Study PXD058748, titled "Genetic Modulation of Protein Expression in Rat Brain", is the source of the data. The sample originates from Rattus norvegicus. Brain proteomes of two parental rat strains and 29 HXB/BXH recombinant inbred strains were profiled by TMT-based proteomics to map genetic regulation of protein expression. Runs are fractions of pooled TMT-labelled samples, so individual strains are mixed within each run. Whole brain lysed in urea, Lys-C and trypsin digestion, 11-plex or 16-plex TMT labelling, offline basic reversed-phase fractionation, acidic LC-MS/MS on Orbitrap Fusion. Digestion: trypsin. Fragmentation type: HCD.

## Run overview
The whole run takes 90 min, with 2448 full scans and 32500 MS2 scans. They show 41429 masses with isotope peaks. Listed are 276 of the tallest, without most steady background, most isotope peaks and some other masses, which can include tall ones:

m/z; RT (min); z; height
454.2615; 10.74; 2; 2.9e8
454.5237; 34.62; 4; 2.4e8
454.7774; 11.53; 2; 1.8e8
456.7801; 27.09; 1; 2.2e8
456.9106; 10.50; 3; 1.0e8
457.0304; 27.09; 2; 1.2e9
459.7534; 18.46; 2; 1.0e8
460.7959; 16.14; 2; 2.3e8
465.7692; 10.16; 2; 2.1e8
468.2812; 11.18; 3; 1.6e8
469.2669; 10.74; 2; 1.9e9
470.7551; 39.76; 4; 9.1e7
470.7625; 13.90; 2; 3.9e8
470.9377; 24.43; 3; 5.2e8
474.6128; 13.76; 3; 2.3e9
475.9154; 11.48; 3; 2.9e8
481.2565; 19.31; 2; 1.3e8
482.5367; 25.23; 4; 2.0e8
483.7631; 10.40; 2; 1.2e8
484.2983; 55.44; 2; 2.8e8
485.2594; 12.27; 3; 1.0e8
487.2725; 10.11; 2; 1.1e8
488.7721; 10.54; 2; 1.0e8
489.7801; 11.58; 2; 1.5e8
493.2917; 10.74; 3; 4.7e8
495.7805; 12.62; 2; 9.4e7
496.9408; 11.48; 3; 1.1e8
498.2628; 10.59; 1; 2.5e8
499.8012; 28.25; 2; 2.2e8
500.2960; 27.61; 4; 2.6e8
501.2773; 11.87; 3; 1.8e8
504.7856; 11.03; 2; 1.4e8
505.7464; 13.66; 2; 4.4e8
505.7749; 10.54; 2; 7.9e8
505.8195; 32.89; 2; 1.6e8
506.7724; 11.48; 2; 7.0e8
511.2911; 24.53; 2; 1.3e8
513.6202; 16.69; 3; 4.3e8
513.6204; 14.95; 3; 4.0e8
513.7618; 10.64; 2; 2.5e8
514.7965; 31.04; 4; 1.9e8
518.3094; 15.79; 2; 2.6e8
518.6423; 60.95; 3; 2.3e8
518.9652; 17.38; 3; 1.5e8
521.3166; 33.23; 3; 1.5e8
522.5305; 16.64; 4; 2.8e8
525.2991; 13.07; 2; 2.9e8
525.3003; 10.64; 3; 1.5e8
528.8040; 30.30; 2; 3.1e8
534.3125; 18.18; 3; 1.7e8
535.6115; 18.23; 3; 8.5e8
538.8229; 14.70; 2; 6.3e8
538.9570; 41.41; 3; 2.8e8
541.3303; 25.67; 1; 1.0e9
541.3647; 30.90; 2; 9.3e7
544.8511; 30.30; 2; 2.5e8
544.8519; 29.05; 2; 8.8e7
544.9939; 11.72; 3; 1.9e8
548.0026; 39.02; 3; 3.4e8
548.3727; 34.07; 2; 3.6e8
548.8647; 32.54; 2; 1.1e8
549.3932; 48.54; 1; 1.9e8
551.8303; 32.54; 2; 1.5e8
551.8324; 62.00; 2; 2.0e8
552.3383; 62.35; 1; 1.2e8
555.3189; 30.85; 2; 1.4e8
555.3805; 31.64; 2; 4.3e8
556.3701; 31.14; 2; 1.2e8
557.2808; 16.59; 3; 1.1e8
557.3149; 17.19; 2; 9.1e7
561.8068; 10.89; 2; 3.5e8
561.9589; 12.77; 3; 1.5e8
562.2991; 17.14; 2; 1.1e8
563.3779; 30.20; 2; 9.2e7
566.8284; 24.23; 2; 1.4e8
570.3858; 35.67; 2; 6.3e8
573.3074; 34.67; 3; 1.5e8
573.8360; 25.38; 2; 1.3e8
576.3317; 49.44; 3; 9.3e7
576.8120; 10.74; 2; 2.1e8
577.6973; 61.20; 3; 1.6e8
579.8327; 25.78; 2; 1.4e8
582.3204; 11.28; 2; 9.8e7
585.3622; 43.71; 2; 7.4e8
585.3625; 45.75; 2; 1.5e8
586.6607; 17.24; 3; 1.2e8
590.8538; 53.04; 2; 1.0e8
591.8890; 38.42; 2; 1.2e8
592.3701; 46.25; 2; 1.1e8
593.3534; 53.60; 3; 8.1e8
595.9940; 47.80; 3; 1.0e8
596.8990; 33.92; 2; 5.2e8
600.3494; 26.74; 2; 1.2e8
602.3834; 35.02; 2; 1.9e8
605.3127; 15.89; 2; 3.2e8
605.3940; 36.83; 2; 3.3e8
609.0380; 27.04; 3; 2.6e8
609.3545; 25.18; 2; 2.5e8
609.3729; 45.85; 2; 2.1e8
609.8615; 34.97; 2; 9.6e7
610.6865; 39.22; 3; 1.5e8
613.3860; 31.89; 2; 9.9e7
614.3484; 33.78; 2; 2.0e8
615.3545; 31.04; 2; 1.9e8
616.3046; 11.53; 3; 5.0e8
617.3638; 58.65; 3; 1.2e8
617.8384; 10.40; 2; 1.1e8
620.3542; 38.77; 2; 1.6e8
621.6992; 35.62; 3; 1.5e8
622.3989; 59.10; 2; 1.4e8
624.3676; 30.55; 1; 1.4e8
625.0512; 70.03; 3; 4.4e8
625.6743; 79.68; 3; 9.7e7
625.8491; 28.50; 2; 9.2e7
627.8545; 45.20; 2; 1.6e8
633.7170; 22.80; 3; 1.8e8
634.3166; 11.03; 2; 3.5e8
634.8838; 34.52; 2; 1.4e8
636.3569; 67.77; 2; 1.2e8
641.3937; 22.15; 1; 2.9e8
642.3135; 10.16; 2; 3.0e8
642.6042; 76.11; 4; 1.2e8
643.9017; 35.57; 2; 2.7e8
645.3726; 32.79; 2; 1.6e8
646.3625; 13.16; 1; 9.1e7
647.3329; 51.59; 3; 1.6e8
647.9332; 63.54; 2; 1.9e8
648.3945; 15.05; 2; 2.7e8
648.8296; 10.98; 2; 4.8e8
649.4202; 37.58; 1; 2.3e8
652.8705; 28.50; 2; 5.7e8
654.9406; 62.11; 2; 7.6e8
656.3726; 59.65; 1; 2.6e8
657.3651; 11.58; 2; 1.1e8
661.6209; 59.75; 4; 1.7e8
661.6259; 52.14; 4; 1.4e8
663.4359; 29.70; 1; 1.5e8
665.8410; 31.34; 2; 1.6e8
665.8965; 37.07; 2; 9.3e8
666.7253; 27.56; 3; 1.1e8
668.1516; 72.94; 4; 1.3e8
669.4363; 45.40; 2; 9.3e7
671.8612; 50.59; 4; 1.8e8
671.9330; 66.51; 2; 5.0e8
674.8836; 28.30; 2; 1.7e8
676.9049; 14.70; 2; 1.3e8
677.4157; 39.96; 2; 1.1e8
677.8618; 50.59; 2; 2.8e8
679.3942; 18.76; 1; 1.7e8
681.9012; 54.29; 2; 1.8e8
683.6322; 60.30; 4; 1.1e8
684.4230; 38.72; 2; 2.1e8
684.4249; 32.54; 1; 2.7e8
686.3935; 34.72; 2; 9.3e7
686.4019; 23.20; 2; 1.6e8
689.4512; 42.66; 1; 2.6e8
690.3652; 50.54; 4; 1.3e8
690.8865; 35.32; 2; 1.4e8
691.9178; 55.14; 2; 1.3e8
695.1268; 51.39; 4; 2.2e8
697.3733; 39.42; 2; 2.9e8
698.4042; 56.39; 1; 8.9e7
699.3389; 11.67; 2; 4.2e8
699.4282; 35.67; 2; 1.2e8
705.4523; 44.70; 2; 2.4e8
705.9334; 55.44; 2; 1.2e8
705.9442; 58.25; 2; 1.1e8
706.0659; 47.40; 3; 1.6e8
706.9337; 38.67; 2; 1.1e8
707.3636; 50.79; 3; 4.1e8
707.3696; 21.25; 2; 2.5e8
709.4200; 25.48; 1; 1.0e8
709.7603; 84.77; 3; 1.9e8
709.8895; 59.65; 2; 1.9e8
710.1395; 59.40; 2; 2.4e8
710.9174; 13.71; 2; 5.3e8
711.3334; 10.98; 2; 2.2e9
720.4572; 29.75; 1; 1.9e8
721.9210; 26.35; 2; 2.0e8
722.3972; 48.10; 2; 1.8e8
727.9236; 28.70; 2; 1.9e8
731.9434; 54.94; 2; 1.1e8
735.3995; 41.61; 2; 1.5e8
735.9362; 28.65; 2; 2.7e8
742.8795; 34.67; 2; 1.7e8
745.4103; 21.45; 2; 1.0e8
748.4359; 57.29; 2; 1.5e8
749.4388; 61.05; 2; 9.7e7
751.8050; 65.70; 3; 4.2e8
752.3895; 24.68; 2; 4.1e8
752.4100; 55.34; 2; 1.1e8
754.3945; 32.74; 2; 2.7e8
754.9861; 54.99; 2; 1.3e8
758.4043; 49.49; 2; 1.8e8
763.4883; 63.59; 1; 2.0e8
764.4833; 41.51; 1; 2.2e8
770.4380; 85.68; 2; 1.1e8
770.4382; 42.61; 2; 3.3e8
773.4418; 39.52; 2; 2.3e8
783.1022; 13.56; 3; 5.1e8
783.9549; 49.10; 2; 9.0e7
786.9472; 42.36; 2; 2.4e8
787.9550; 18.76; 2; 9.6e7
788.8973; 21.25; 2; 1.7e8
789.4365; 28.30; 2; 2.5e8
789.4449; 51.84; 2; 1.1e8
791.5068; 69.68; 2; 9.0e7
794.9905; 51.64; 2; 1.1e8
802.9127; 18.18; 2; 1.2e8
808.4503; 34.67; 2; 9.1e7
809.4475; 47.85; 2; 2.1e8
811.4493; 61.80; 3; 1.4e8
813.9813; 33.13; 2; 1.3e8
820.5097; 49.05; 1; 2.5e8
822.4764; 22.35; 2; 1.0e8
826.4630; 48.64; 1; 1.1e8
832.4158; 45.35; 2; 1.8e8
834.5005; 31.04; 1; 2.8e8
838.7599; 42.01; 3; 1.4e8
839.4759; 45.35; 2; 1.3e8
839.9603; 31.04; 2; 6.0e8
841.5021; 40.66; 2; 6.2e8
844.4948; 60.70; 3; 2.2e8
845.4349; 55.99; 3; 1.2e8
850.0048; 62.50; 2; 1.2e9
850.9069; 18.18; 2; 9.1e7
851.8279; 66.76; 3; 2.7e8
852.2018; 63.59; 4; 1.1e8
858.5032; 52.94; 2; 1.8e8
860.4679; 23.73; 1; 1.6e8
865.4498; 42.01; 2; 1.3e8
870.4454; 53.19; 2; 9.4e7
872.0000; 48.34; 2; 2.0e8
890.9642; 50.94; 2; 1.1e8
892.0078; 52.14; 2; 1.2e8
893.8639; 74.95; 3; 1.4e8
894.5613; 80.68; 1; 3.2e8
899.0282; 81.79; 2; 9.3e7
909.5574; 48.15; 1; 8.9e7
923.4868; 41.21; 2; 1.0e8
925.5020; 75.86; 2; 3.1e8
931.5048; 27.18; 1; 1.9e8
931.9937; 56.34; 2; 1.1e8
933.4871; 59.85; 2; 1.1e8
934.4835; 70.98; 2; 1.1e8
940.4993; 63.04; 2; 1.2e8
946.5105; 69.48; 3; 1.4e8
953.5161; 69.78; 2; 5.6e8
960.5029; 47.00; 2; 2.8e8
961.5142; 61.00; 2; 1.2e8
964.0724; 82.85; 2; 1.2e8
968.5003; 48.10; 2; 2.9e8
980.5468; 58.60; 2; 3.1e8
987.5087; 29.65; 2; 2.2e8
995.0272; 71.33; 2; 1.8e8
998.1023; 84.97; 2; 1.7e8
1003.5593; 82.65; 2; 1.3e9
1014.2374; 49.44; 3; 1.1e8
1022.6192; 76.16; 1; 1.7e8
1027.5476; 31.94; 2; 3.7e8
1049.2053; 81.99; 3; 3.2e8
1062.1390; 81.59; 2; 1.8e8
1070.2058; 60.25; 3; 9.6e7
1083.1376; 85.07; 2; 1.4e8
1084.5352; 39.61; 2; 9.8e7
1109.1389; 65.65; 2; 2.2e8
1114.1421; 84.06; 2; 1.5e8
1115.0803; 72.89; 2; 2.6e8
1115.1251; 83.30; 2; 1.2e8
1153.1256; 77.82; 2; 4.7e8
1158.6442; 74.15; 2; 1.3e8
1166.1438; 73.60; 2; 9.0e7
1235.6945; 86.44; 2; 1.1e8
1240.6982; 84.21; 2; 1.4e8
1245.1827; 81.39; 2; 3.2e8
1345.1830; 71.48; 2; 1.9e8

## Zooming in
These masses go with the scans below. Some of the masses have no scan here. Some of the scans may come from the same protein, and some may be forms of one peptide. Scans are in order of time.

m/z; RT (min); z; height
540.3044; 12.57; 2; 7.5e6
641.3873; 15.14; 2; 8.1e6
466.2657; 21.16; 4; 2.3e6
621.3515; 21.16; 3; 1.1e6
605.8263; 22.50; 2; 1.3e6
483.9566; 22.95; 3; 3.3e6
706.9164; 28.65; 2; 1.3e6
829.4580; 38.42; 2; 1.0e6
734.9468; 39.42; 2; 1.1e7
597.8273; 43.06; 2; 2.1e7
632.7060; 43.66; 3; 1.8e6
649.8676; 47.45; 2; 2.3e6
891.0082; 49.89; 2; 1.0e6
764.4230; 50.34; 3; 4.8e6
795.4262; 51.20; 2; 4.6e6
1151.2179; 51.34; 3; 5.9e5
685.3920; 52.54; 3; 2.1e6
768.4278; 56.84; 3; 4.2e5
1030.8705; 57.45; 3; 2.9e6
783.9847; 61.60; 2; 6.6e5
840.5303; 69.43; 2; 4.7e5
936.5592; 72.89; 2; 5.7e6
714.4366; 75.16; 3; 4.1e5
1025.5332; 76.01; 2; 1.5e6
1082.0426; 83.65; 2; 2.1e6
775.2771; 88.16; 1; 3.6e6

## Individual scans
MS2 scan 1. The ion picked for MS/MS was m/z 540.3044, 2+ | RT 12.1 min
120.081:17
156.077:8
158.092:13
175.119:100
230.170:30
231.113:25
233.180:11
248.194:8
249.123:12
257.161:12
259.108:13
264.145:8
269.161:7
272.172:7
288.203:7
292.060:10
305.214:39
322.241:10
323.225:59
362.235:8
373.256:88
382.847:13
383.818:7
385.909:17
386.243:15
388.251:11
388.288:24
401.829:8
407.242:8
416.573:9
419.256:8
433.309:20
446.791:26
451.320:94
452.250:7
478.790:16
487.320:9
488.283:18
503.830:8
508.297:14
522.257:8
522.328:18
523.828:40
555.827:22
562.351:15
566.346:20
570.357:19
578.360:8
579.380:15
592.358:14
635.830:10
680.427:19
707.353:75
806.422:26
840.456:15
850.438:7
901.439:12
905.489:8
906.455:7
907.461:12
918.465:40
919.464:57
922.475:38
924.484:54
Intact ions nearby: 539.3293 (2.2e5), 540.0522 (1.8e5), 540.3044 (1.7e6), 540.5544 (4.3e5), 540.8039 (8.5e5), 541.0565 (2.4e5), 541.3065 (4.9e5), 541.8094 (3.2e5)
Rank 1: (+304.21)-SAEDVVR
Certainty: 0.35
Runners-up: something else 0.65
Source protein: WWC family member 3 (Wwc3, M0R8P6), if the peptide is right
Ion assignments: 175.119 = y1, 373.256 = y3, 488.283 = y4, 707.353 = b4, 806.422 = b5, 905.489 = b6, 158.092 = y1-17, 257.161 = y2-17, 305.214 = intact tag

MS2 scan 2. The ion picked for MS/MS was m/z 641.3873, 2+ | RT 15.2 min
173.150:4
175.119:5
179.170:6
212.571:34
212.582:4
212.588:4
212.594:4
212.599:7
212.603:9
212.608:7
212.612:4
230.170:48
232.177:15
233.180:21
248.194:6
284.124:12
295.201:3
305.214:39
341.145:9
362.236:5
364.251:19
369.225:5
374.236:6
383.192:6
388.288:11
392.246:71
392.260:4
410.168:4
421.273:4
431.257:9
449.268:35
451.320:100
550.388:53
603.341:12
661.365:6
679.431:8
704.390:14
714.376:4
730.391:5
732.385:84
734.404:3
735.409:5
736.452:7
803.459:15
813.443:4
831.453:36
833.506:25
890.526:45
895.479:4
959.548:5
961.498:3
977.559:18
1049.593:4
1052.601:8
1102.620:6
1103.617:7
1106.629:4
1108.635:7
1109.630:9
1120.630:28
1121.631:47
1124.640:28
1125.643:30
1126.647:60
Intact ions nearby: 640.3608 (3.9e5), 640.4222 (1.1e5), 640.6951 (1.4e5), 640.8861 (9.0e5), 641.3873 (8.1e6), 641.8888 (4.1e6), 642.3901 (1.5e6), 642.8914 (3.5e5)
Rank 1: (+304.21)-SGPGEVK(+304.21)
Certainty: 0.99
Source protein: Synaptotagmin-7 (Syt7, Q62747)
Ion assignments: 451.320 = y1, 550.388 = y2, 679.431 = y3, 736.452 = y4, 833.506 = y5, 890.526 = y6, 392.246 = b1, 449.268 = b2, 603.341 = b4, 732.385 = b5, 831.453 = b6, 431.257 = b2-18, 714.376 = b5-18, 813.443 = b6-18, 364.251 = a1, 421.273 = a2, 704.390 = a5, 803.459 = a6, 284.124 = PGE internal, 341.145 = GPGE internal, 383.192 = PGEV internal, 305.214 = intact tag

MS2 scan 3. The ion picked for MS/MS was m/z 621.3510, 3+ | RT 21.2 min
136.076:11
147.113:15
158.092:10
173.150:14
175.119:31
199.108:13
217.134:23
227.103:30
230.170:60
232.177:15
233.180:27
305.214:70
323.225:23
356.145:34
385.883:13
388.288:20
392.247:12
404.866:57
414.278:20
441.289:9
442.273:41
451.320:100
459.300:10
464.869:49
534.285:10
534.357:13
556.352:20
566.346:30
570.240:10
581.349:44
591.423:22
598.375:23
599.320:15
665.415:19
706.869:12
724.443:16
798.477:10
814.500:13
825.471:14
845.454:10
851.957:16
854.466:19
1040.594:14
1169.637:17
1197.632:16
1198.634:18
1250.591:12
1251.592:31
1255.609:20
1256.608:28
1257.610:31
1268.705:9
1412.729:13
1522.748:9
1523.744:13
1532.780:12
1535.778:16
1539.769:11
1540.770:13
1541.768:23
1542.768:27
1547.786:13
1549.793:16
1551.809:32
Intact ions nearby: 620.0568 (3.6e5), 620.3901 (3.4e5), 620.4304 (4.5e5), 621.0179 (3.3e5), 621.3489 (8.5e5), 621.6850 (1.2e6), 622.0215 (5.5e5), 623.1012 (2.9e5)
Rank 1: (+304.21)-HRPFPEEVDK(+304.21)
Certainty: 0.99
Source protein: Ral GTPase-activating protein subunit beta (rCG_32194, A6JWW9)
Ion assignments: 451.320 = y1, 566.346 = y2, 665.415 = y3, 442.273 = b1, 598.375 = b2, 1197.632 = b7, 599.320 = b7^2+, 581.349 = b2-17, 825.471 = b4-17, 414.278 = a1, 1169.637 = a7, 356.145 = PEE internal, 570.240 = PEEVD internal, 305.214 = intact tag, 1198.634 = b7 isotope

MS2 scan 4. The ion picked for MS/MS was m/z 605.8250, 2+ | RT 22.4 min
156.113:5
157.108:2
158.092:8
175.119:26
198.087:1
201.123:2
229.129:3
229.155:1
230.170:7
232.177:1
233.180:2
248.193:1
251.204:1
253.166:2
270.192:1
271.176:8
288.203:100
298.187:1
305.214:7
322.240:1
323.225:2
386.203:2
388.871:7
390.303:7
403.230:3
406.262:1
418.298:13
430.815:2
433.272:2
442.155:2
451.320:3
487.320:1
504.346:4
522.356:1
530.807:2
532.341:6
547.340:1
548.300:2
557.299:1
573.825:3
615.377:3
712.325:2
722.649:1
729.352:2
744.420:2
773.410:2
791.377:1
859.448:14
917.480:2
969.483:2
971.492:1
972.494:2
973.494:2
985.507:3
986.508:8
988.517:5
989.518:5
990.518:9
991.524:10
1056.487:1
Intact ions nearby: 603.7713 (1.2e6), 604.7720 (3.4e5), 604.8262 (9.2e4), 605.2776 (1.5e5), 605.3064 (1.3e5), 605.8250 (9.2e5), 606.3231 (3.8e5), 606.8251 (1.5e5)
Rank 1: (+304.21)-INM(+15.99)EDLR
Certainty: 0.95
Source protein: Septin (Septin6, A0A8I6AA08)
Ion assignments: 175.119 = y1, 288.203 = y2, 403.230 = y3, 418.298 = b1, 532.341 = b2, 157.108 = y1-18, 158.092 = y1-17, 270.192 = y2-18, 271.176 = y2-17, 386.203 = y3-17, 729.352 = y6-64, 615.377 = b3-64, 744.420 = b4-64, 859.448 = b5-64, 390.303 = a1, 504.346 = a2, 573.825 = prec-64^2+, 305.214 = intact tag

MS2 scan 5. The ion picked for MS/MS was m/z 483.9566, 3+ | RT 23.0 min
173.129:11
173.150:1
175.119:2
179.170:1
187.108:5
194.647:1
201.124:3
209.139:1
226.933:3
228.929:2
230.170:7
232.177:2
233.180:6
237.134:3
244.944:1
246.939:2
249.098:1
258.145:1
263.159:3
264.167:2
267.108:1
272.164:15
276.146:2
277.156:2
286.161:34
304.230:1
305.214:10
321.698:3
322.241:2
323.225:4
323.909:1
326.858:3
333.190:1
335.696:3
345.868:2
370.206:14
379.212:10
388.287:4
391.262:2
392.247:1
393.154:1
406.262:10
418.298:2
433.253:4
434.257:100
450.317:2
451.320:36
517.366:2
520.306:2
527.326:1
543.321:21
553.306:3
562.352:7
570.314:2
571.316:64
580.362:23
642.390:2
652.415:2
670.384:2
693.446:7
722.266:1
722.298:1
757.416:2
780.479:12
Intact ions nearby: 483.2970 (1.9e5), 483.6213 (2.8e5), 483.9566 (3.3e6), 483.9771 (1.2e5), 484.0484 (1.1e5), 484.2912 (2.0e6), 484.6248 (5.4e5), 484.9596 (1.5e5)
Rank 1: (+304.21)-EHVSLEK(+304.21)
Certainty: 0.98
Source protein: Spectrin repeat containing nuclear envelope protein 1 (Syne1, A0ABK0LEP2)
Ion assignments: 451.320 = y1, 580.362 = y2, 693.446 = y3, 780.479 = y4, 434.257 = b1, 571.316 = b2, 286.161 = b2^2+, 670.384 = b3, 335.696 = b3^2+, 757.416 = b4, 379.212 = b4^2+, 562.352 = y2-18, 553.306 = b2-18, 277.156 = b2-18^2+, 370.206 = b4-18^2+, 406.262 = a1, 543.321 = a2, 642.390 = a3, 173.129 = SL-28 internal, 187.108 = VS internal, 201.124 = SL internal, 209.139 = HV-28 internal, 237.134 = HV internal, 305.214 = intact tag

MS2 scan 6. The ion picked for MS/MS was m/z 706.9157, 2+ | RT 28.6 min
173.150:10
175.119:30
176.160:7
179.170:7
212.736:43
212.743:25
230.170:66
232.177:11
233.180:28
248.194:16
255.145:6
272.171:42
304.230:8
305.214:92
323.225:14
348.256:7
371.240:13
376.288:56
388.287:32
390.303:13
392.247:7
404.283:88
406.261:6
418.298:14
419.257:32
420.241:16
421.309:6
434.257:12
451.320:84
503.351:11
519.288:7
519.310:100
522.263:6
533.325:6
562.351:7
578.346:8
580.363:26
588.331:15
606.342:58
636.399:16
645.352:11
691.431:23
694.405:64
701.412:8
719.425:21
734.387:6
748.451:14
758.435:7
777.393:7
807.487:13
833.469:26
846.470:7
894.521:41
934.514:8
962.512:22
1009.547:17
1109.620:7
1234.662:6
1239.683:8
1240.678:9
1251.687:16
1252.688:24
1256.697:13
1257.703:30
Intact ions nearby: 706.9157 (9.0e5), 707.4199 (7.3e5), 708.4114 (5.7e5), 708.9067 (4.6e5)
Rank 1: (+304.21)-VDSINEK(+304.21)
Certainty: 0.99
Source protein: A-kinase anchor protein 6 (Akap6, Q9WVC7)
Ion assignments: 451.320 = y1, 580.363 = y2, 694.405 = y3, 807.487 = y4, 894.521 = y5, 1009.547 = y6, 404.283 = b1, 519.310 = b2, 606.342 = b3, 719.425 = b4, 833.469 = b5, 962.512 = b6, 562.351 = y2-18, 588.331 = b3-18, 701.412 = b4-18, 376.288 = a1, 578.346 = a3, 691.431 = a4, 934.514 = a6, 305.214 = intact tag

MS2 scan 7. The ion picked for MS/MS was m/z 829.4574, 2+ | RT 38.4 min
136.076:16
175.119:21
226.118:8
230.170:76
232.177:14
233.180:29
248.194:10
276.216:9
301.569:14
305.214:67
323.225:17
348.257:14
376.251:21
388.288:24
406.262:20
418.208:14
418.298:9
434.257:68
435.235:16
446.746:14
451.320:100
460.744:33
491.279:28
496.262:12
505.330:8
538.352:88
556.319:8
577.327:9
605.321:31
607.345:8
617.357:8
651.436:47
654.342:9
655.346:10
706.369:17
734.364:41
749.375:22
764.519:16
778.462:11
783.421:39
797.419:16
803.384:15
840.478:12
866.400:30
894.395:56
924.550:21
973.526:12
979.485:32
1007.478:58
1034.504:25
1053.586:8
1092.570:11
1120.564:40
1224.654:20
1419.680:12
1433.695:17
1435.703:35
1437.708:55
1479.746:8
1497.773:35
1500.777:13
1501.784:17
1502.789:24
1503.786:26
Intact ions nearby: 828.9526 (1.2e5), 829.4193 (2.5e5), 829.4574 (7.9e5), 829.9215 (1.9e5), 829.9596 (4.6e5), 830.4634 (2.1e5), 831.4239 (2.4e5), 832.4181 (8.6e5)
Rank 1: (+304.21)-EGNEC(+57.02)LLSK(+304.21)
Certainty: 0.99
Source protein: Dual E2 ubiquitin-conjugating enzyme/E3 ubiquitin-protein ligase BIRC6 (Birc6, A0A0G2JZ53)
Ion assignments: 451.320 = y1, 538.352 = y2, 651.436 = y3, 764.519 = y4, 924.550 = y5, 1053.586 = y6, 1224.654 = y8, 434.257 = b1, 491.279 = b2, 605.321 = b3, 734.364 = b4, 894.395 = b5, 1007.478 = b6, 1120.564 = b7, 406.262 = a1, 577.327 = a3, 706.369 = a4, 866.400 = a5, 979.485 = a6, 1092.570 = a7, 305.214 = intact tag

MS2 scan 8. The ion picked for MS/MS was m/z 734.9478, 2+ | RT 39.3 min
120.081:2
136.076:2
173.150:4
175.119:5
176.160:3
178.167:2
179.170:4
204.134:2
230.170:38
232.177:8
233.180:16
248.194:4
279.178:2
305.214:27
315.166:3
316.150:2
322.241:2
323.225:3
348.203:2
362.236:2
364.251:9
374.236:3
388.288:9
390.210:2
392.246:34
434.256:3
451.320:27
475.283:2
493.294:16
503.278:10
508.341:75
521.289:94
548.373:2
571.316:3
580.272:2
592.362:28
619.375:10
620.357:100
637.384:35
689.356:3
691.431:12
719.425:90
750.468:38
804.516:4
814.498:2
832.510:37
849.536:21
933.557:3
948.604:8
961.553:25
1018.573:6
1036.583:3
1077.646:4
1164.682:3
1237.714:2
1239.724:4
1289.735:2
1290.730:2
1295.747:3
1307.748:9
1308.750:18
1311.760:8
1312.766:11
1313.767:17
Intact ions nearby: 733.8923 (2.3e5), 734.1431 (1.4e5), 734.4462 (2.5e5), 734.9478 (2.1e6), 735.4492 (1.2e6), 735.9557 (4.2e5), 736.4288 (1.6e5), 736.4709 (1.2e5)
Rank 1: (+304.21)-SEVVLEGK(+304.21)
Certainty: 0.99
Source protein: Ral GTPase-activating protein subunit beta (rCG_32194, A6JWW9)
Ion assignments: 451.320 = y1, 508.341 = y2, 637.384 = y3, 750.468 = y4, 849.536 = y5, 948.604 = y6, 1077.646 = y7, 392.246 = b1, 521.289 = b2, 620.357 = b3, 719.425 = b4, 832.510 = b5, 961.553 = b6, 1018.573 = b7, 619.375 = y3-18, 503.278 = b2-18, 814.498 = b5-18, 364.251 = a1, 493.294 = a2, 592.362 = a3, 691.431 = a4, 804.516 = a5, 933.557 = a6, 305.214 = intact tag

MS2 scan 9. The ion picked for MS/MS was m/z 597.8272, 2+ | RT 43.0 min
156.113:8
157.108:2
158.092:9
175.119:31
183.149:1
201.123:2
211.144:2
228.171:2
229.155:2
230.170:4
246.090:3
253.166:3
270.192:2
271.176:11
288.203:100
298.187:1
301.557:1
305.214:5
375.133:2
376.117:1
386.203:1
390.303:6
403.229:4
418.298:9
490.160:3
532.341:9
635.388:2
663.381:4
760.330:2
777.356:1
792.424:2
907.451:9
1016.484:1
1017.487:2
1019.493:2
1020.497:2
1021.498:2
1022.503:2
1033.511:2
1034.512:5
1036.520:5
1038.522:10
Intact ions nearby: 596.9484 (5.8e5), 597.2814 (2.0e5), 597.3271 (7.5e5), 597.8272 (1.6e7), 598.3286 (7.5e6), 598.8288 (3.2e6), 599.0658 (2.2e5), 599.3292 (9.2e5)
Compared with scan 4, this peptide measures about 16.00 Da lighter. Shared peaks include that scan's b1, b2, y1, y2 and y3.
Rank 1: (+304.21)-INMEDLR
Certainty: 0.99
Source protein: Septin (Septin6, A0A8I6AA08)
Ion assignments: 175.119 = y1, 288.203 = y2, 403.229 = y3, 777.356 = y6, 418.298 = b1, 532.341 = b2, 663.381 = b3, 792.424 = b4, 907.451 = b5, 157.108 = y1-18, 158.092 = y1-17, 270.192 = y2-18, 271.176 = y2-17, 386.203 = y3-17, 760.330 = y6-17, 390.303 = a1, 635.388 = a3, 246.090 = NM internal, 375.133 = NME internal, 376.117 = MED internal, 490.160 = NMED internal, 305.214 = intact tag

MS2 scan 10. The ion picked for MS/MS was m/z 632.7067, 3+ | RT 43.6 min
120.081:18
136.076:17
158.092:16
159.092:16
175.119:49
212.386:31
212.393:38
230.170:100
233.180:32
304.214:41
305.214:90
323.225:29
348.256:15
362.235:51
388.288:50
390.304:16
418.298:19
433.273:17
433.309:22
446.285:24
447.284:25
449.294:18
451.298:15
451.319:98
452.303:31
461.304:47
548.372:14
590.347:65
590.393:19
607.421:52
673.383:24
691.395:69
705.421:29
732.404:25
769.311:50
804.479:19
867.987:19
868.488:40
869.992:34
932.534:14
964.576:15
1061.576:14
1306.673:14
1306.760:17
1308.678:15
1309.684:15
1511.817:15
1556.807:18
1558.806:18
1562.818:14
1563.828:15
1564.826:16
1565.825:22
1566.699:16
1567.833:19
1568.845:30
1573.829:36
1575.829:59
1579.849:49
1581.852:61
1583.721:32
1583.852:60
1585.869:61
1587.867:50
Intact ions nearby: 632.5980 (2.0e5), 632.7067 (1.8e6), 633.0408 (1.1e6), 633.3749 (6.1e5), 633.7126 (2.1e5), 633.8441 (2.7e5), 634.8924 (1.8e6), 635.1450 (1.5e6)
Rank 1: (+304.21)-GVETLQEIDRK(+304.21)
Certainty: 0.99
Source protein: WWC family member 3 (Wwc3, M0R8P6)
Ion assignments: 451.319 = y1, 607.421 = y2, 304.214 = y2^2+, 964.576 = y5, 1306.760 = y8, 362.235 = b1, 461.304 = b2, 590.347 = b3, 691.395 = b4, 804.479 = b5, 932.534 = b6, 1061.576 = b7, 590.393 = y2-17, 705.421 = y3-17, 673.383 = b4-18, 433.309 = a2, 305.214 = intact tag

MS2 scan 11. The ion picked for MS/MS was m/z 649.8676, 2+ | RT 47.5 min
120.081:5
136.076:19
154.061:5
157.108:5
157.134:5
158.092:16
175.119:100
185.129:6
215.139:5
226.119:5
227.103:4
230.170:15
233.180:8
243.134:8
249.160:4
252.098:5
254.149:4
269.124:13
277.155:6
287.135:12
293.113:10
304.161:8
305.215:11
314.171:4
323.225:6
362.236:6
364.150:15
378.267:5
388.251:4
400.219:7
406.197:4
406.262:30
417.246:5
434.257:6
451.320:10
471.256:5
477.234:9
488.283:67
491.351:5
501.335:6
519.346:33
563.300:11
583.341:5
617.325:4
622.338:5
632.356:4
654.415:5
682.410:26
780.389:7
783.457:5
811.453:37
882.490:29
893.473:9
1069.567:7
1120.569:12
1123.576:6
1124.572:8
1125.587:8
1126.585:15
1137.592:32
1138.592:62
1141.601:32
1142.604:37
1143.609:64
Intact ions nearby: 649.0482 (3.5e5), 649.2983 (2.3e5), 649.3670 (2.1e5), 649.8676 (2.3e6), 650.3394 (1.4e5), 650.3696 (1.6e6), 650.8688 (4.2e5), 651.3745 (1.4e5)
Rank 1: (+304.21)-TLYEALER
Certainty: 0.99
Source protein: Spectrin repeat containing nuclear envelope protein 1 (Syne1, A0ABK0LEP2)
Ion assignments: 175.119 = y1, 304.161 = y2, 417.246 = y3, 488.283 = y4, 617.325 = y5, 780.389 = y6, 893.473 = y7, 406.262 = b1, 519.346 = b2, 682.410 = b3, 811.453 = b4, 882.490 = b5, 157.108 = y1-18, 158.092 = y1-17, 287.135 = y2-17, 400.219 = y3-17, 471.256 = y4-17, 501.335 = b2-18, 378.267 = a1, 491.351 = a2, 654.415 = a3, 783.457 = a4, 157.134 = AL-28 internal, 185.129 = AL internal, 215.139 = LE-28 internal, 243.134 = LE internal, 249.160 = LY-28 internal, 277.155 = LY internal, 293.113 = YE internal, 314.171 = EAL internal, 364.150 = YEA internal, 406.197 = LYE internal, 477.234 = LYEA internal, 136.076 = imm. Y, 305.215 = intact tag

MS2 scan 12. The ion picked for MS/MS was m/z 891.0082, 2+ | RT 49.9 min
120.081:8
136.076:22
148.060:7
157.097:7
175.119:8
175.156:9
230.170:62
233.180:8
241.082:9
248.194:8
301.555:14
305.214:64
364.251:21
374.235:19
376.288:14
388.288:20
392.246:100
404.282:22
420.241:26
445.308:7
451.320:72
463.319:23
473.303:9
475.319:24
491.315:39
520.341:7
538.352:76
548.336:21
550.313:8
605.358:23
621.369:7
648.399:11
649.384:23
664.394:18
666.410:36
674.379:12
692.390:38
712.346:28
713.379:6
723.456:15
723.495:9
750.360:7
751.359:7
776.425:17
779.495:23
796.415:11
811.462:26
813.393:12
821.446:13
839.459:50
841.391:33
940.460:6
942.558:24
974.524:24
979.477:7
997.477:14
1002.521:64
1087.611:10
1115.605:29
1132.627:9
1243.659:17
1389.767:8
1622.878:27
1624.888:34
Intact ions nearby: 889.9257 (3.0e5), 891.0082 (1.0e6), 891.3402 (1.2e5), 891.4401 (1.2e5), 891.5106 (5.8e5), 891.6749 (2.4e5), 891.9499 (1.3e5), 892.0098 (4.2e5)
Rank 1: (+304.21)-SVGGSFYLQSK(+304.21)
Certainty: 0.99
Source protein: Presequence translocase associated motor 16 (Pam16, A0A8I5ZMD9)
Ion assignments: 451.320 = y1, 538.352 = y2, 666.410 = y3, 779.495 = y4, 942.558 = y5, 1389.767 = y10, 392.246 = b1, 491.315 = b2, 548.336 = b3, 605.358 = b4, 692.390 = b5, 839.459 = b6, 1002.521 = b7, 1115.605 = b8, 1243.659 = b9, 648.399 = y3-18, 649.384 = y3-17, 473.303 = b2-18, 674.379 = b5-18, 821.446 = b6-18, 364.251 = a1, 463.319 = a2, 520.341 = a3, 664.394 = a5, 811.462 = a6, 974.524 = a7, 1087.611 = a8, 157.097 = VG internal, 120.081 = imm. F, 136.076 = imm. Y, 305.214 = intact tag

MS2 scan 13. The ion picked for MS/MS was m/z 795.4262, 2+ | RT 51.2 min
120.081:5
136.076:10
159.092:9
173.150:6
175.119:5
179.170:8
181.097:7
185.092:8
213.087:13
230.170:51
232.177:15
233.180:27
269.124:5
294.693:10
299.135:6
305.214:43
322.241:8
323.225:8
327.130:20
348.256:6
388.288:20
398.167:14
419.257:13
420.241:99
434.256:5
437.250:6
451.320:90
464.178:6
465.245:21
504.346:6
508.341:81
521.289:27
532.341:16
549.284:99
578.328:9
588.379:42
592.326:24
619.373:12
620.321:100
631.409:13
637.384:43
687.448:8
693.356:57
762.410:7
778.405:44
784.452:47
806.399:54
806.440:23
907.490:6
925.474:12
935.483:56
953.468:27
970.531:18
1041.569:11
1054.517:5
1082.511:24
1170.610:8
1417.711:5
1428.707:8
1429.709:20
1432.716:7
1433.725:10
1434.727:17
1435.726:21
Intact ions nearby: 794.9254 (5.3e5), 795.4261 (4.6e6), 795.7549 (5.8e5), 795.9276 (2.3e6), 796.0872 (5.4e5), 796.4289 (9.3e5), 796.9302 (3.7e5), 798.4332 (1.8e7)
Rank 1: (+304.21)-DEAWFEGK(+304.21)
Certainty: 0.99
Source protein: Queuosine 5'-phosphate N-glycosylase/hydrolase (Qng1, A6KAK3)
Ion assignments: 451.320 = y1, 508.341 = y2, 637.384 = y3, 784.452 = y4, 970.531 = y5, 1041.569 = y6, 521.289 = y6^2+, 1170.610 = y7, 420.241 = b1, 549.284 = b2, 620.321 = b3, 806.399 = b4, 953.468 = b5, 1082.511 = b6, 619.373 = y3-18, 592.326 = a3, 778.405 = a4, 925.474 = a5, 1054.517 = a6, 120.081 = imm. F, 159.092 = imm. W, 305.214 = intact tag

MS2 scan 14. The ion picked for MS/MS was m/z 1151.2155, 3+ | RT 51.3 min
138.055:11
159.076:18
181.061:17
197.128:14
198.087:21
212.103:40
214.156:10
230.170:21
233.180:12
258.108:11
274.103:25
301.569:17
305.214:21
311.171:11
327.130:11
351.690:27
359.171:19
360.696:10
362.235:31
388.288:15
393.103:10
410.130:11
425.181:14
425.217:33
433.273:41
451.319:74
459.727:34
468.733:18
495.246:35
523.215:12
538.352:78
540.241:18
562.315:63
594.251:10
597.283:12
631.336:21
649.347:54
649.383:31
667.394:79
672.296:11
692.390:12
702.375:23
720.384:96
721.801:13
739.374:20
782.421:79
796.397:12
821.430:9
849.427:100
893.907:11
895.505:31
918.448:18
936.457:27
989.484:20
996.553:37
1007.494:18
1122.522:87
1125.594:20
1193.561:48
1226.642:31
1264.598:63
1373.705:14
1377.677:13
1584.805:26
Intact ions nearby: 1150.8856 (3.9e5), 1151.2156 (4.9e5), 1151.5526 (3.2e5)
Rank 1: (+304.21)-GAESAESADAAIM(+15.99)NNDPNFTETIDESK(+304.21)
Certainty: 0.99
Source protein: Contactin associated protein 2 (Cntnap2, A0A8I6GH02)
Ion assignments: 451.319 = y1, 538.352 = y2, 667.394 = y3, 782.421 = y4, 895.505 = y5, 996.553 = y6, 1125.594 = y7, 1226.642 = y8, 1373.705 = y9, 1584.805 = y11, 362.235 = b1, 433.273 = b2, 562.315 = b3, 649.347 = b4, 720.384 = b5, 849.427 = b6, 936.457 = b7, 1007.494 = b8, 1122.522 = b9, 1193.561 = b10, 1264.598 = b11, 1377.677 = b12, 649.383 = y3-18, 631.336 = b4-18, 702.375 = b5-18, 918.448 = b7-18, 989.484 = b8-18, 692.390 = a5, 821.430 = a6, 159.076 = SA internal, 212.103 = PN internal, 258.108 = ADA internal, 274.103 = SAD internal, 327.130 = NDP internal, 359.171 = PNF internal, 305.214 = intact tag

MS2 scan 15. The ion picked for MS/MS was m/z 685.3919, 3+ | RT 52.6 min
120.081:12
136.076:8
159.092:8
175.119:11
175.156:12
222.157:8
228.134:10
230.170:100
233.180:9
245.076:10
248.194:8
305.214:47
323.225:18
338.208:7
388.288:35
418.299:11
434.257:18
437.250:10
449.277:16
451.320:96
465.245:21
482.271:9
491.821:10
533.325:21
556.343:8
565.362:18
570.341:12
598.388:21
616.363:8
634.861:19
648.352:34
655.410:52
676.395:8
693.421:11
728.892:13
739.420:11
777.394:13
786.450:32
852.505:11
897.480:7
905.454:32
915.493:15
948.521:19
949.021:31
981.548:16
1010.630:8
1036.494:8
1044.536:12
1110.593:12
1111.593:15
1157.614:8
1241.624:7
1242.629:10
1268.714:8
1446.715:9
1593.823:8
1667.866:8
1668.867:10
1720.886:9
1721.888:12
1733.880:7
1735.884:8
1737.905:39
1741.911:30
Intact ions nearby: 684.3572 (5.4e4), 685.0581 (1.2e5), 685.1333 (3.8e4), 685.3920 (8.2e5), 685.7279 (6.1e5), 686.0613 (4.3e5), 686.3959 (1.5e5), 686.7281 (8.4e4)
Rank 1: (+304.21)-C(+57.02)K(+304.21)LEEMGFK(+304.21)
Certainty: 0.99
Source protein: Septin (Septin6, A0A8I6AA08)
Ion assignments: 451.320 = y1, 598.388 = y2, 655.410 = y3, 786.450 = y4, 915.493 = y5, 1044.536 = y6, 1157.614 = y7, 465.245 = b1, 449.277 = b2^2+, 1010.630 = b3, 570.341 = b4^2+, 1268.714 = b5, 634.861 = b5^2+, 728.892 = b7^2+, 897.480 = y5-18, 437.250 = a1, 120.081 = imm. F, 305.214 = intact tag

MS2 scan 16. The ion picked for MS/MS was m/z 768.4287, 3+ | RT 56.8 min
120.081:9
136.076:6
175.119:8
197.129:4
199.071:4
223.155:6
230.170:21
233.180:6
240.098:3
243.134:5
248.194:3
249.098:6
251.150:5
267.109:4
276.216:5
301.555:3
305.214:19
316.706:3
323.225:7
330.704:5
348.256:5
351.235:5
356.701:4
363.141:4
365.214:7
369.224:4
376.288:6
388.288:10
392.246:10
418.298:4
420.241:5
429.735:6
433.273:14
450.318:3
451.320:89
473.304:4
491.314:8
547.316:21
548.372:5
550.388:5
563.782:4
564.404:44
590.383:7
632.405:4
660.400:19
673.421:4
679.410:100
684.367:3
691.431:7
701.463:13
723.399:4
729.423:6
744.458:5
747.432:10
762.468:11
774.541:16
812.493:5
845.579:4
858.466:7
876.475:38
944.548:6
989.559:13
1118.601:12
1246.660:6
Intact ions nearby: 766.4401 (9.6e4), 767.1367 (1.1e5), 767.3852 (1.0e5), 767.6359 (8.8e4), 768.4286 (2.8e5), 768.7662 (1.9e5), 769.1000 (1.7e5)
Rank 1: (+304.21)-QNLSEIEQLNEHLK(+304.21)
Certainty: 0.90
Source protein: Similar to thyroid hormone receptor interactor 11 (LOC314393, A6JEJ2)
Ion assignments: 451.320 = y1, 564.404 = y2, 701.463 = y3, 351.235 = y3^2+, 944.548 = y5, 433.273 = b1, 547.316 = b2, 660.400 = b3, 747.432 = b4, 876.475 = b5, 989.559 = b6, 1118.601 = b7, 1246.660 = b8, 812.493 = y4-18, 729.423 = b4-18, 858.466 = b5-18, 632.405 = a3, 223.155 = HL-28 internal, 243.134 = EI internal, 249.098 = EH-18 internal, 251.150 = HL internal, 267.109 = EH internal, 305.214 = intact tag

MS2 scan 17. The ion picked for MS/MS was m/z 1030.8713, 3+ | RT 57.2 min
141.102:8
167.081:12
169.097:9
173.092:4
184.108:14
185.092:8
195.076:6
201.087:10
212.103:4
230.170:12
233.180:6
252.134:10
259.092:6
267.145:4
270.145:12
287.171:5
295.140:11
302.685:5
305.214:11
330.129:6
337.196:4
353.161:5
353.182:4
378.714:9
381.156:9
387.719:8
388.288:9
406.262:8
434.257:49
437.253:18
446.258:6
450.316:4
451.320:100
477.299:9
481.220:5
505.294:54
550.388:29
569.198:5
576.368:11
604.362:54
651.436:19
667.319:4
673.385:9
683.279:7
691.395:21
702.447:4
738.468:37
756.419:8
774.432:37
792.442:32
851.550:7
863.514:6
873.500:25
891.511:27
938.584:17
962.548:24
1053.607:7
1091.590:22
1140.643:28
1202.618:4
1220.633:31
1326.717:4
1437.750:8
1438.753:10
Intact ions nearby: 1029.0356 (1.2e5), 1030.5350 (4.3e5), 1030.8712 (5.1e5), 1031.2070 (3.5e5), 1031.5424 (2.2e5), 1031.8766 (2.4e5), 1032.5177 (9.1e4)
Rank 1: (+304.21)-EAVSTVAEEPATM(+15.99)QWSDSLSTVK(+304.21)
Certainty: 0.90
Source protein: Ankyrin 2 (Ank2, A0A0G2KAS9)
Ion assignments: 451.320 = y1, 550.388 = y2, 651.436 = y3, 738.468 = y4, 851.550 = y5, 938.584 = y6, 1053.607 = y7, 1140.643 = y8, 1326.717 = y9, 434.257 = b1, 505.294 = b2, 604.362 = b3, 691.395 = b4, 792.442 = b5, 891.511 = b6, 962.548 = b7, 1091.590 = b8, 1220.633 = b9, 1437.750 = y10-17, 673.385 = b4-18, 774.432 = b5-18, 873.500 = b6-18, 1202.618 = b9-18, 406.262 = a1, 477.299 = a2, 576.368 = a3, 863.514 = a6, 141.102 = PA-28 internal, 169.097 = PA internal, 173.092 = AT internal, 201.087 = AE internal, 252.134 = PAT-18 internal, 259.092 = EE internal, 270.145 = PAT internal, 330.129 = AEE internal, 305.214 = intact tag, 1438.753 = y10-17 isotope

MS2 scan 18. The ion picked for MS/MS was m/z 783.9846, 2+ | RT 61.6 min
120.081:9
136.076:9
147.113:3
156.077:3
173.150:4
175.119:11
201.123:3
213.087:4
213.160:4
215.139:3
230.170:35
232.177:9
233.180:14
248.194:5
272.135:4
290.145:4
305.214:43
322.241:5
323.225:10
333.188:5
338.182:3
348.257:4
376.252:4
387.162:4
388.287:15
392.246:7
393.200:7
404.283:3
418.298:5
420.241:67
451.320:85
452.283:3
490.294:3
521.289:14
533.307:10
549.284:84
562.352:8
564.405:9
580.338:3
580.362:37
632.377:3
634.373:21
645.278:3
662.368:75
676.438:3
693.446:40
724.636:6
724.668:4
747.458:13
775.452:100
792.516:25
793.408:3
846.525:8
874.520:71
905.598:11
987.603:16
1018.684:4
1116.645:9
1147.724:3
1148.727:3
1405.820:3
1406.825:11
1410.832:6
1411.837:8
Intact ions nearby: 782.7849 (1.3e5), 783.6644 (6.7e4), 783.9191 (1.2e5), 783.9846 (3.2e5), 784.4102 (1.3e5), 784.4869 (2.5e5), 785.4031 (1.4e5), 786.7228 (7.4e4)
Rank 1: (+304.21)-DEILVIEK(+304.21)
Certainty: 0.99
Source protein: Sorting nexin 25 (Snx25, A0A8I5ZS17)
Ion assignments: 451.320 = y1, 580.362 = y2, 693.446 = y3, 792.516 = y4, 905.598 = y5, 1018.684 = y6, 1147.724 = y7, 420.241 = b1, 549.284 = b2, 662.368 = b3, 775.452 = b4, 874.520 = b5, 987.603 = b6, 1116.645 = b7, 562.352 = y2-18, 392.246 = a1, 521.289 = a2, 634.373 = a3, 747.458 = a4, 846.525 = a5, 213.160 = LV internal, 305.214 = intact tag, 1148.727 = y7 isotope

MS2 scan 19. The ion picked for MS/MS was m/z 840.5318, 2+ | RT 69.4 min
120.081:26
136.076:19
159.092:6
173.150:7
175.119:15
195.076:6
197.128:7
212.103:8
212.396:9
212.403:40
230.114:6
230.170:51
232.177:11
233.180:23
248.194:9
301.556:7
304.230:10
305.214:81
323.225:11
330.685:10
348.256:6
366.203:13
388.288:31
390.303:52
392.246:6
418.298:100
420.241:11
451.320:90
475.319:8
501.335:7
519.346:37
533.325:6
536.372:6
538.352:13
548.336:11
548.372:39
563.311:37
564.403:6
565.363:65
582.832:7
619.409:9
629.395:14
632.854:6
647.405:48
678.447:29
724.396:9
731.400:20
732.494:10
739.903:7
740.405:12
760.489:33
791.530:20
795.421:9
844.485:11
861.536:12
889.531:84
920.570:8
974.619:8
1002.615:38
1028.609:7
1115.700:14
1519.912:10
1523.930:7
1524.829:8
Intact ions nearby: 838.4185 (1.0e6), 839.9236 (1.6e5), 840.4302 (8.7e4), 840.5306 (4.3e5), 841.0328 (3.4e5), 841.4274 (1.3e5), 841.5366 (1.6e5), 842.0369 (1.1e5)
Rank 1: (+304.21)-LTQLELINK(+304.21)
Certainty: 0.99
Source protein: Spectrin repeat containing nuclear envelope protein 1 (Syne1, A0ABK0LEP2)
Ion assignments: 451.320 = y1, 565.363 = y2, 678.447 = y3, 791.530 = y4, 920.570 = y5, 418.298 = b1, 519.346 = b2, 647.405 = b3, 760.489 = b4, 889.531 = b5, 1002.615 = b6, 1115.700 = b7, 548.336 = y2-17, 501.335 = b2-18, 629.395 = b3-18, 390.303 = a1, 619.409 = a3, 732.494 = a4, 861.536 = a5, 974.619 = a6, 212.103 = TQ-18 internal, 230.114 = TQ internal, 305.214 = intact tag

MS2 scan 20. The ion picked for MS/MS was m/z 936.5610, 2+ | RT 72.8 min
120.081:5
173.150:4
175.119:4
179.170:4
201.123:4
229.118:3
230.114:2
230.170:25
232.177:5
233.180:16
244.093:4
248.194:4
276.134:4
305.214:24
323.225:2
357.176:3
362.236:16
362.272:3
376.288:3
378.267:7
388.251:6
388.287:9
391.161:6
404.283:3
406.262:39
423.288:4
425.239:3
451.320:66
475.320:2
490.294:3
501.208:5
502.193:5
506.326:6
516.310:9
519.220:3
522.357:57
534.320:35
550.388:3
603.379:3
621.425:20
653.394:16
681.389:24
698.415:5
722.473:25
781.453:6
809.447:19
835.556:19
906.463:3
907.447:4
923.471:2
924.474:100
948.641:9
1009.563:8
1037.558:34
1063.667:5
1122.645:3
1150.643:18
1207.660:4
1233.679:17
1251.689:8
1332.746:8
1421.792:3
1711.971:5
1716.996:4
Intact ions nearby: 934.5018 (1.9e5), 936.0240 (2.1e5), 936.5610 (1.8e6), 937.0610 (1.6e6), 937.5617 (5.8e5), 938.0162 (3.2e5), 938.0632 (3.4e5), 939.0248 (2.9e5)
Rank 1: (+304.21)-TQFQDILTVAK(+304.21)
Certainty: 0.99
Source protein: Spectrin repeat containing nuclear envelope protein 1 (Syne1, A0ABK0LEP2)
Ion assignments: 451.320 = y1, 522.357 = y2, 621.425 = y3, 722.473 = y4, 835.556 = y5, 948.641 = y6, 1063.667 = y7, 406.262 = b1, 534.320 = b2, 681.389 = b3, 809.447 = b4, 924.474 = b5, 1037.558 = b6, 1150.643 = b7, 1251.689 = b8, 1421.792 = b10, 516.310 = b2-18, 906.463 = b5-18, 907.447 = b5-17, 1233.679 = b8-18, 1332.746 = b9-18, 378.267 = a1, 506.326 = a2, 653.394 = a3, 781.453 = a4, 1009.563 = a6, 1122.645 = a7, 201.123 = TV internal, 229.118 = DI internal, 244.093 = QD internal, 276.134 = QF internal, 357.176 = QDI internal, 391.161 = FQD internal, 519.220 = QFQD internal, 120.081 = imm. F, 305.214 = intact tag

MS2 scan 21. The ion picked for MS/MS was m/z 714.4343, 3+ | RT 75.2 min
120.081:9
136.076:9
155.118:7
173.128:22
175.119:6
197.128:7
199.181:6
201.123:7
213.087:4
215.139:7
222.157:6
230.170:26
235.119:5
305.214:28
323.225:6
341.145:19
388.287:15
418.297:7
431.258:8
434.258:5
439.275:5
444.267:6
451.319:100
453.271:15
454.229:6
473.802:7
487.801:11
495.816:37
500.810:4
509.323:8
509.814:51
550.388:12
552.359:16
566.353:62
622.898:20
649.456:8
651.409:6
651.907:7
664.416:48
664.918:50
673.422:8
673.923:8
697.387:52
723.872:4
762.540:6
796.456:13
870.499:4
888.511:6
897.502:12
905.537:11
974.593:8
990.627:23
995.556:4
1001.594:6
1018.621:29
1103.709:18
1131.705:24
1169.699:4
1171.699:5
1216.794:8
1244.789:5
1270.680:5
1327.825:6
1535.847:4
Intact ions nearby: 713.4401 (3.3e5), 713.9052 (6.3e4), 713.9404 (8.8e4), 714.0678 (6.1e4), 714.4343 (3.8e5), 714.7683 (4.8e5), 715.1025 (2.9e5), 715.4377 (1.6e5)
Rank 1: (+304.21)-LRETTIIITVMDK(+304.21)
Certainty: 0.99
Source protein: Synaptotagmin-7 (Syt7, Q62747)
Ion assignments: 451.319 = y1, 697.387 = y3, 796.456 = y4, 897.502 = y5, 418.297 = b1, 905.537 = b5, 453.271 = b5^2+, 1018.621 = b6, 509.814 = b6^2+, 1131.705 = b7, 1244.789 = b8, 622.898 = b8^2+, 673.422 = b9^2+, 888.511 = b5-17, 444.267 = b5-18^2+, 1001.594 = b6-17, 500.810 = b6-18^2+, 1327.825 = b9-18, 664.416 = b9-18^2+, 990.627 = a6, 1103.709 = a7, 1216.794 = a8, 173.128 = TV-28 internal, 197.128 = TI-18 internal, 201.123 = TV internal, 215.139 = TI internal, 305.214 = intact tag, 664.918 = b9-18^2+ isotope, 673.923 = b9^2+ isotope

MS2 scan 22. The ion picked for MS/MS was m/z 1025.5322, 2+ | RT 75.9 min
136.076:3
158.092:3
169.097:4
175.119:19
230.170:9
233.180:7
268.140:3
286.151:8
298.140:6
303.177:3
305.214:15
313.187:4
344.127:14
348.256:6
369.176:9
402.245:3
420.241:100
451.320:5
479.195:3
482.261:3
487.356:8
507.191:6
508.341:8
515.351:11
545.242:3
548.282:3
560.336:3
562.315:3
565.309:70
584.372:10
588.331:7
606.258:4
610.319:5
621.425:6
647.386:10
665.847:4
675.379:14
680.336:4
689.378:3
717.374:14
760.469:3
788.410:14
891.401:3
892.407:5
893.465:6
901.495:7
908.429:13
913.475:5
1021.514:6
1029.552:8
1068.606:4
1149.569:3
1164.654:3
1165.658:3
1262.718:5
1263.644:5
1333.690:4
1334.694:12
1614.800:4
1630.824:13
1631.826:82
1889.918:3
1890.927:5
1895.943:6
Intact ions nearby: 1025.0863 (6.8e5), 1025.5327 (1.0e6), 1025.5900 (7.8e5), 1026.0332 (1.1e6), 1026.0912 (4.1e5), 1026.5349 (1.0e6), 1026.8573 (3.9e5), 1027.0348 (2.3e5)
Rank 1: (+304.21)-DPAEALQLPMDYVQR
Certainty: 0.99
Source protein: Phenylalanine--tRNA ligase alpha subunit (Farsa, Q505J8)
Ion assignments: 175.119 = y1, 303.177 = y2, 402.245 = y3, 565.309 = y4, 680.336 = y5, 908.429 = y7, 1021.514 = y8, 1149.569 = y9, 1333.690 = y11, 1630.824 = y14, 420.241 = b1, 588.331 = b3, 717.374 = b4, 788.410 = b5, 901.495 = b6, 1029.552 = b7, 158.092 = y1-17, 286.151 = y2-17, 548.282 = y4-17, 891.401 = y7-17, 560.336 = a3, 689.378 = a4, 169.097 = PA internal, 298.140 = PAE internal, 313.187 = ALQ internal, 344.127 = PMD internal, 369.176 = PAEA internal, 482.261 = PAEAL internal, 507.191 = PMDY internal, 606.258 = PMDYV internal, 610.319 = PAEALQ internal, 136.076 = imm. Y, 305.214 = intact tag

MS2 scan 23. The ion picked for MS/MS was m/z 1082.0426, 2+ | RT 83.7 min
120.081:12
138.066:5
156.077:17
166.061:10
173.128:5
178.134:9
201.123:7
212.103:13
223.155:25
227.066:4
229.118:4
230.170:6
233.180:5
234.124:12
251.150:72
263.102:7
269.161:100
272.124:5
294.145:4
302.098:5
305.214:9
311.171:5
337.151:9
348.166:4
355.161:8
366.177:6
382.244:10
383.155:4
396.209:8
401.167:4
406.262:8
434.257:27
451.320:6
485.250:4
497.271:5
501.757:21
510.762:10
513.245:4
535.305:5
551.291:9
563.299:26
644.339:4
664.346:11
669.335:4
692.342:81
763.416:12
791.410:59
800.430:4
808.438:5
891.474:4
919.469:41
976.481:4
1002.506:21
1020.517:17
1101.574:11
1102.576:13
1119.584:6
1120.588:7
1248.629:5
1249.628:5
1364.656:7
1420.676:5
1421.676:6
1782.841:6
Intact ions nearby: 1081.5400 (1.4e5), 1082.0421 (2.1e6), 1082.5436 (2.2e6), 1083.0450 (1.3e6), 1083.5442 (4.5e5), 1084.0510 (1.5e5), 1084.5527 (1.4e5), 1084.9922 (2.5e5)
Rank 1: (+304.21)-EEEVQTVEDGVFDIHL
Certainty: 0.99
Source protein: RAS guanyl-releasing protein 2 (Rasgrp2, P0C643)
Ion assignments: 269.161 = y2, 382.244 = y3, 497.271 = y4, 644.339 = y5, 800.430 = y7, 434.257 = b1, 563.299 = b2, 692.342 = b3, 791.410 = b4, 919.469 = b5, 1020.517 = b6, 1119.584 = b7, 1248.629 = b8, 1420.676 = b10, 251.150 = y2-18, 1002.506 = b6-18, 1101.574 = b7-18, 406.262 = a1, 535.305 = a2, 664.346 = a3, 763.416 = a4, 891.474 = a5, 173.128 = TV-28 internal, 201.123 = TV internal, 229.118 = EV internal, 263.102 = FD internal, 272.124 = DGV internal, 302.098 = EDG internal, 366.177 = DIH internal, 401.167 = VEDG internal, 513.245 = FDIH internal, 120.081 = imm. F, 305.214 = intact tag, 1102.576 = b7-18 isotope, 1120.588 = b7 isotope, 1249.628 = b8 isotope, 1421.676 = b10 isotope

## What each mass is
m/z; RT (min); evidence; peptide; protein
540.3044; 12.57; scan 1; (+304.21)-SAEDVVR (only a guess); Wwc3, if the peptide is right
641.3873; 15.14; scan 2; (+304.21)-SGPGEVK(+304.21); Syt7
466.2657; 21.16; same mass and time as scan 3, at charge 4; (+304.21)-HRPFPEEVDK(+304.21); Ral GTPase-activating protein subunit beta (A6JWW9)
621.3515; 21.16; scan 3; (+304.21)-HRPFPEEVDK(+304.21); Ral GTPase-activating protein subunit beta (A6JWW9)
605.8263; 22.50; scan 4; (+304.21)-INM(+15.99)EDLR; Septin6
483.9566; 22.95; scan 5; (+304.21)-EHVSLEK(+304.21); Syne1
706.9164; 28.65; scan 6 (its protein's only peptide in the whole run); (+304.21)-VDSINEK(+304.21); Akap6 (rests on one peptide)
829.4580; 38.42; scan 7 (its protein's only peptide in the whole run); (+304.21)-EGNEC(+57.02)LLSK(+304.21); Birc6 (rests on one peptide)
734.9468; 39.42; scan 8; (+304.21)-SEVVLEGK(+304.21); Ral GTPase-activating protein subunit beta (A6JWW9)
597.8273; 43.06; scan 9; (+304.21)-INMEDLR; Septin6
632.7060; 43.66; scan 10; (+304.21)-GVETLQEIDRK(+304.21); Wwc3
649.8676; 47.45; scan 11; (+304.21)-TLYEALER; Syne1
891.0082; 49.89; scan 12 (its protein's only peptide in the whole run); (+304.21)-SVGGSFYLQSK(+304.21); Pam16 (rests on one peptide)
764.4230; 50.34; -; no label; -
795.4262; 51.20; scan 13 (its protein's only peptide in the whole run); (+304.21)-DEAWFEGK(+304.21); Qng1 (rests on one peptide)
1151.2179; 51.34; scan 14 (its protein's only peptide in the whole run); (+304.21)-GAESAESADAAIM(+15.99)NNDPNFTETIDESK(+304.21); Cntnap2 (rests on one peptide)
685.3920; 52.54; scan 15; (+304.21)-C(+57.02)K(+304.21)LEEMGFK(+304.21); Septin6
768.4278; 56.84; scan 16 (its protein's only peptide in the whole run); (+304.21)-QNLSEIEQLNEHLK(+304.21); Similar to thyroid hormone receptor interactor 11 (A6JEJ2) (rests on one peptide)
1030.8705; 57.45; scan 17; (+304.21)-EAVSTVAEEPATM(+15.99)QWSDSLSTVK(+304.21); Ank2
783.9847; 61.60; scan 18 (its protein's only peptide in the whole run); (+304.21)-DEILVIEK(+304.21); Snx25 (rests on one peptide)
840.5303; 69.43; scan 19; (+304.21)-LTQLELINK(+304.21); Syne1
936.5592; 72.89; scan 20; (+304.21)-TQFQDILTVAK(+304.21); Syne1
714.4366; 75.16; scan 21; (+304.21)-LRETTIIITVMDK(+304.21); Syt7
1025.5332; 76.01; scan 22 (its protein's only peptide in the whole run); (+304.21)-DPAEALQLPMDYVQR; Farsa (rests on one peptide)
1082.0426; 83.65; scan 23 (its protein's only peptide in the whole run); (+304.21)-EEEVQTVEDGVFDIHL; Rasgrp2 (rests on one peptide)
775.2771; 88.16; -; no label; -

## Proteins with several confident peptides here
- Scans 2 and 21: 2 peptides of Synaptotagmin-7 (Syt7, Q62747). These scans cover residues 346-358 and 376-382 of its 403 residues.
- Scans 3 and 8: 2 peptides of Ral GTPase-activating protein subunit beta (rCG_32194, A6JWW9). These scans cover residues 163-170 and 555-564 of its 1025 residues.
- Scans 4, 9 and 15: 2 peptides of Septin (Septin6, A0A8I6AA08). These scans cover residues 281-287 and 301-309 of its 448 residues.
- Scans 5, 11, 19 and 20: 4 peptides of Spectrin repeat containing nuclear envelope protein 1 (Syne1, A0ABK0LEP2). These scans cover residues 2807-2817, 3795-3801, 5960-5967 and 8056-8064 of its 8820 residues.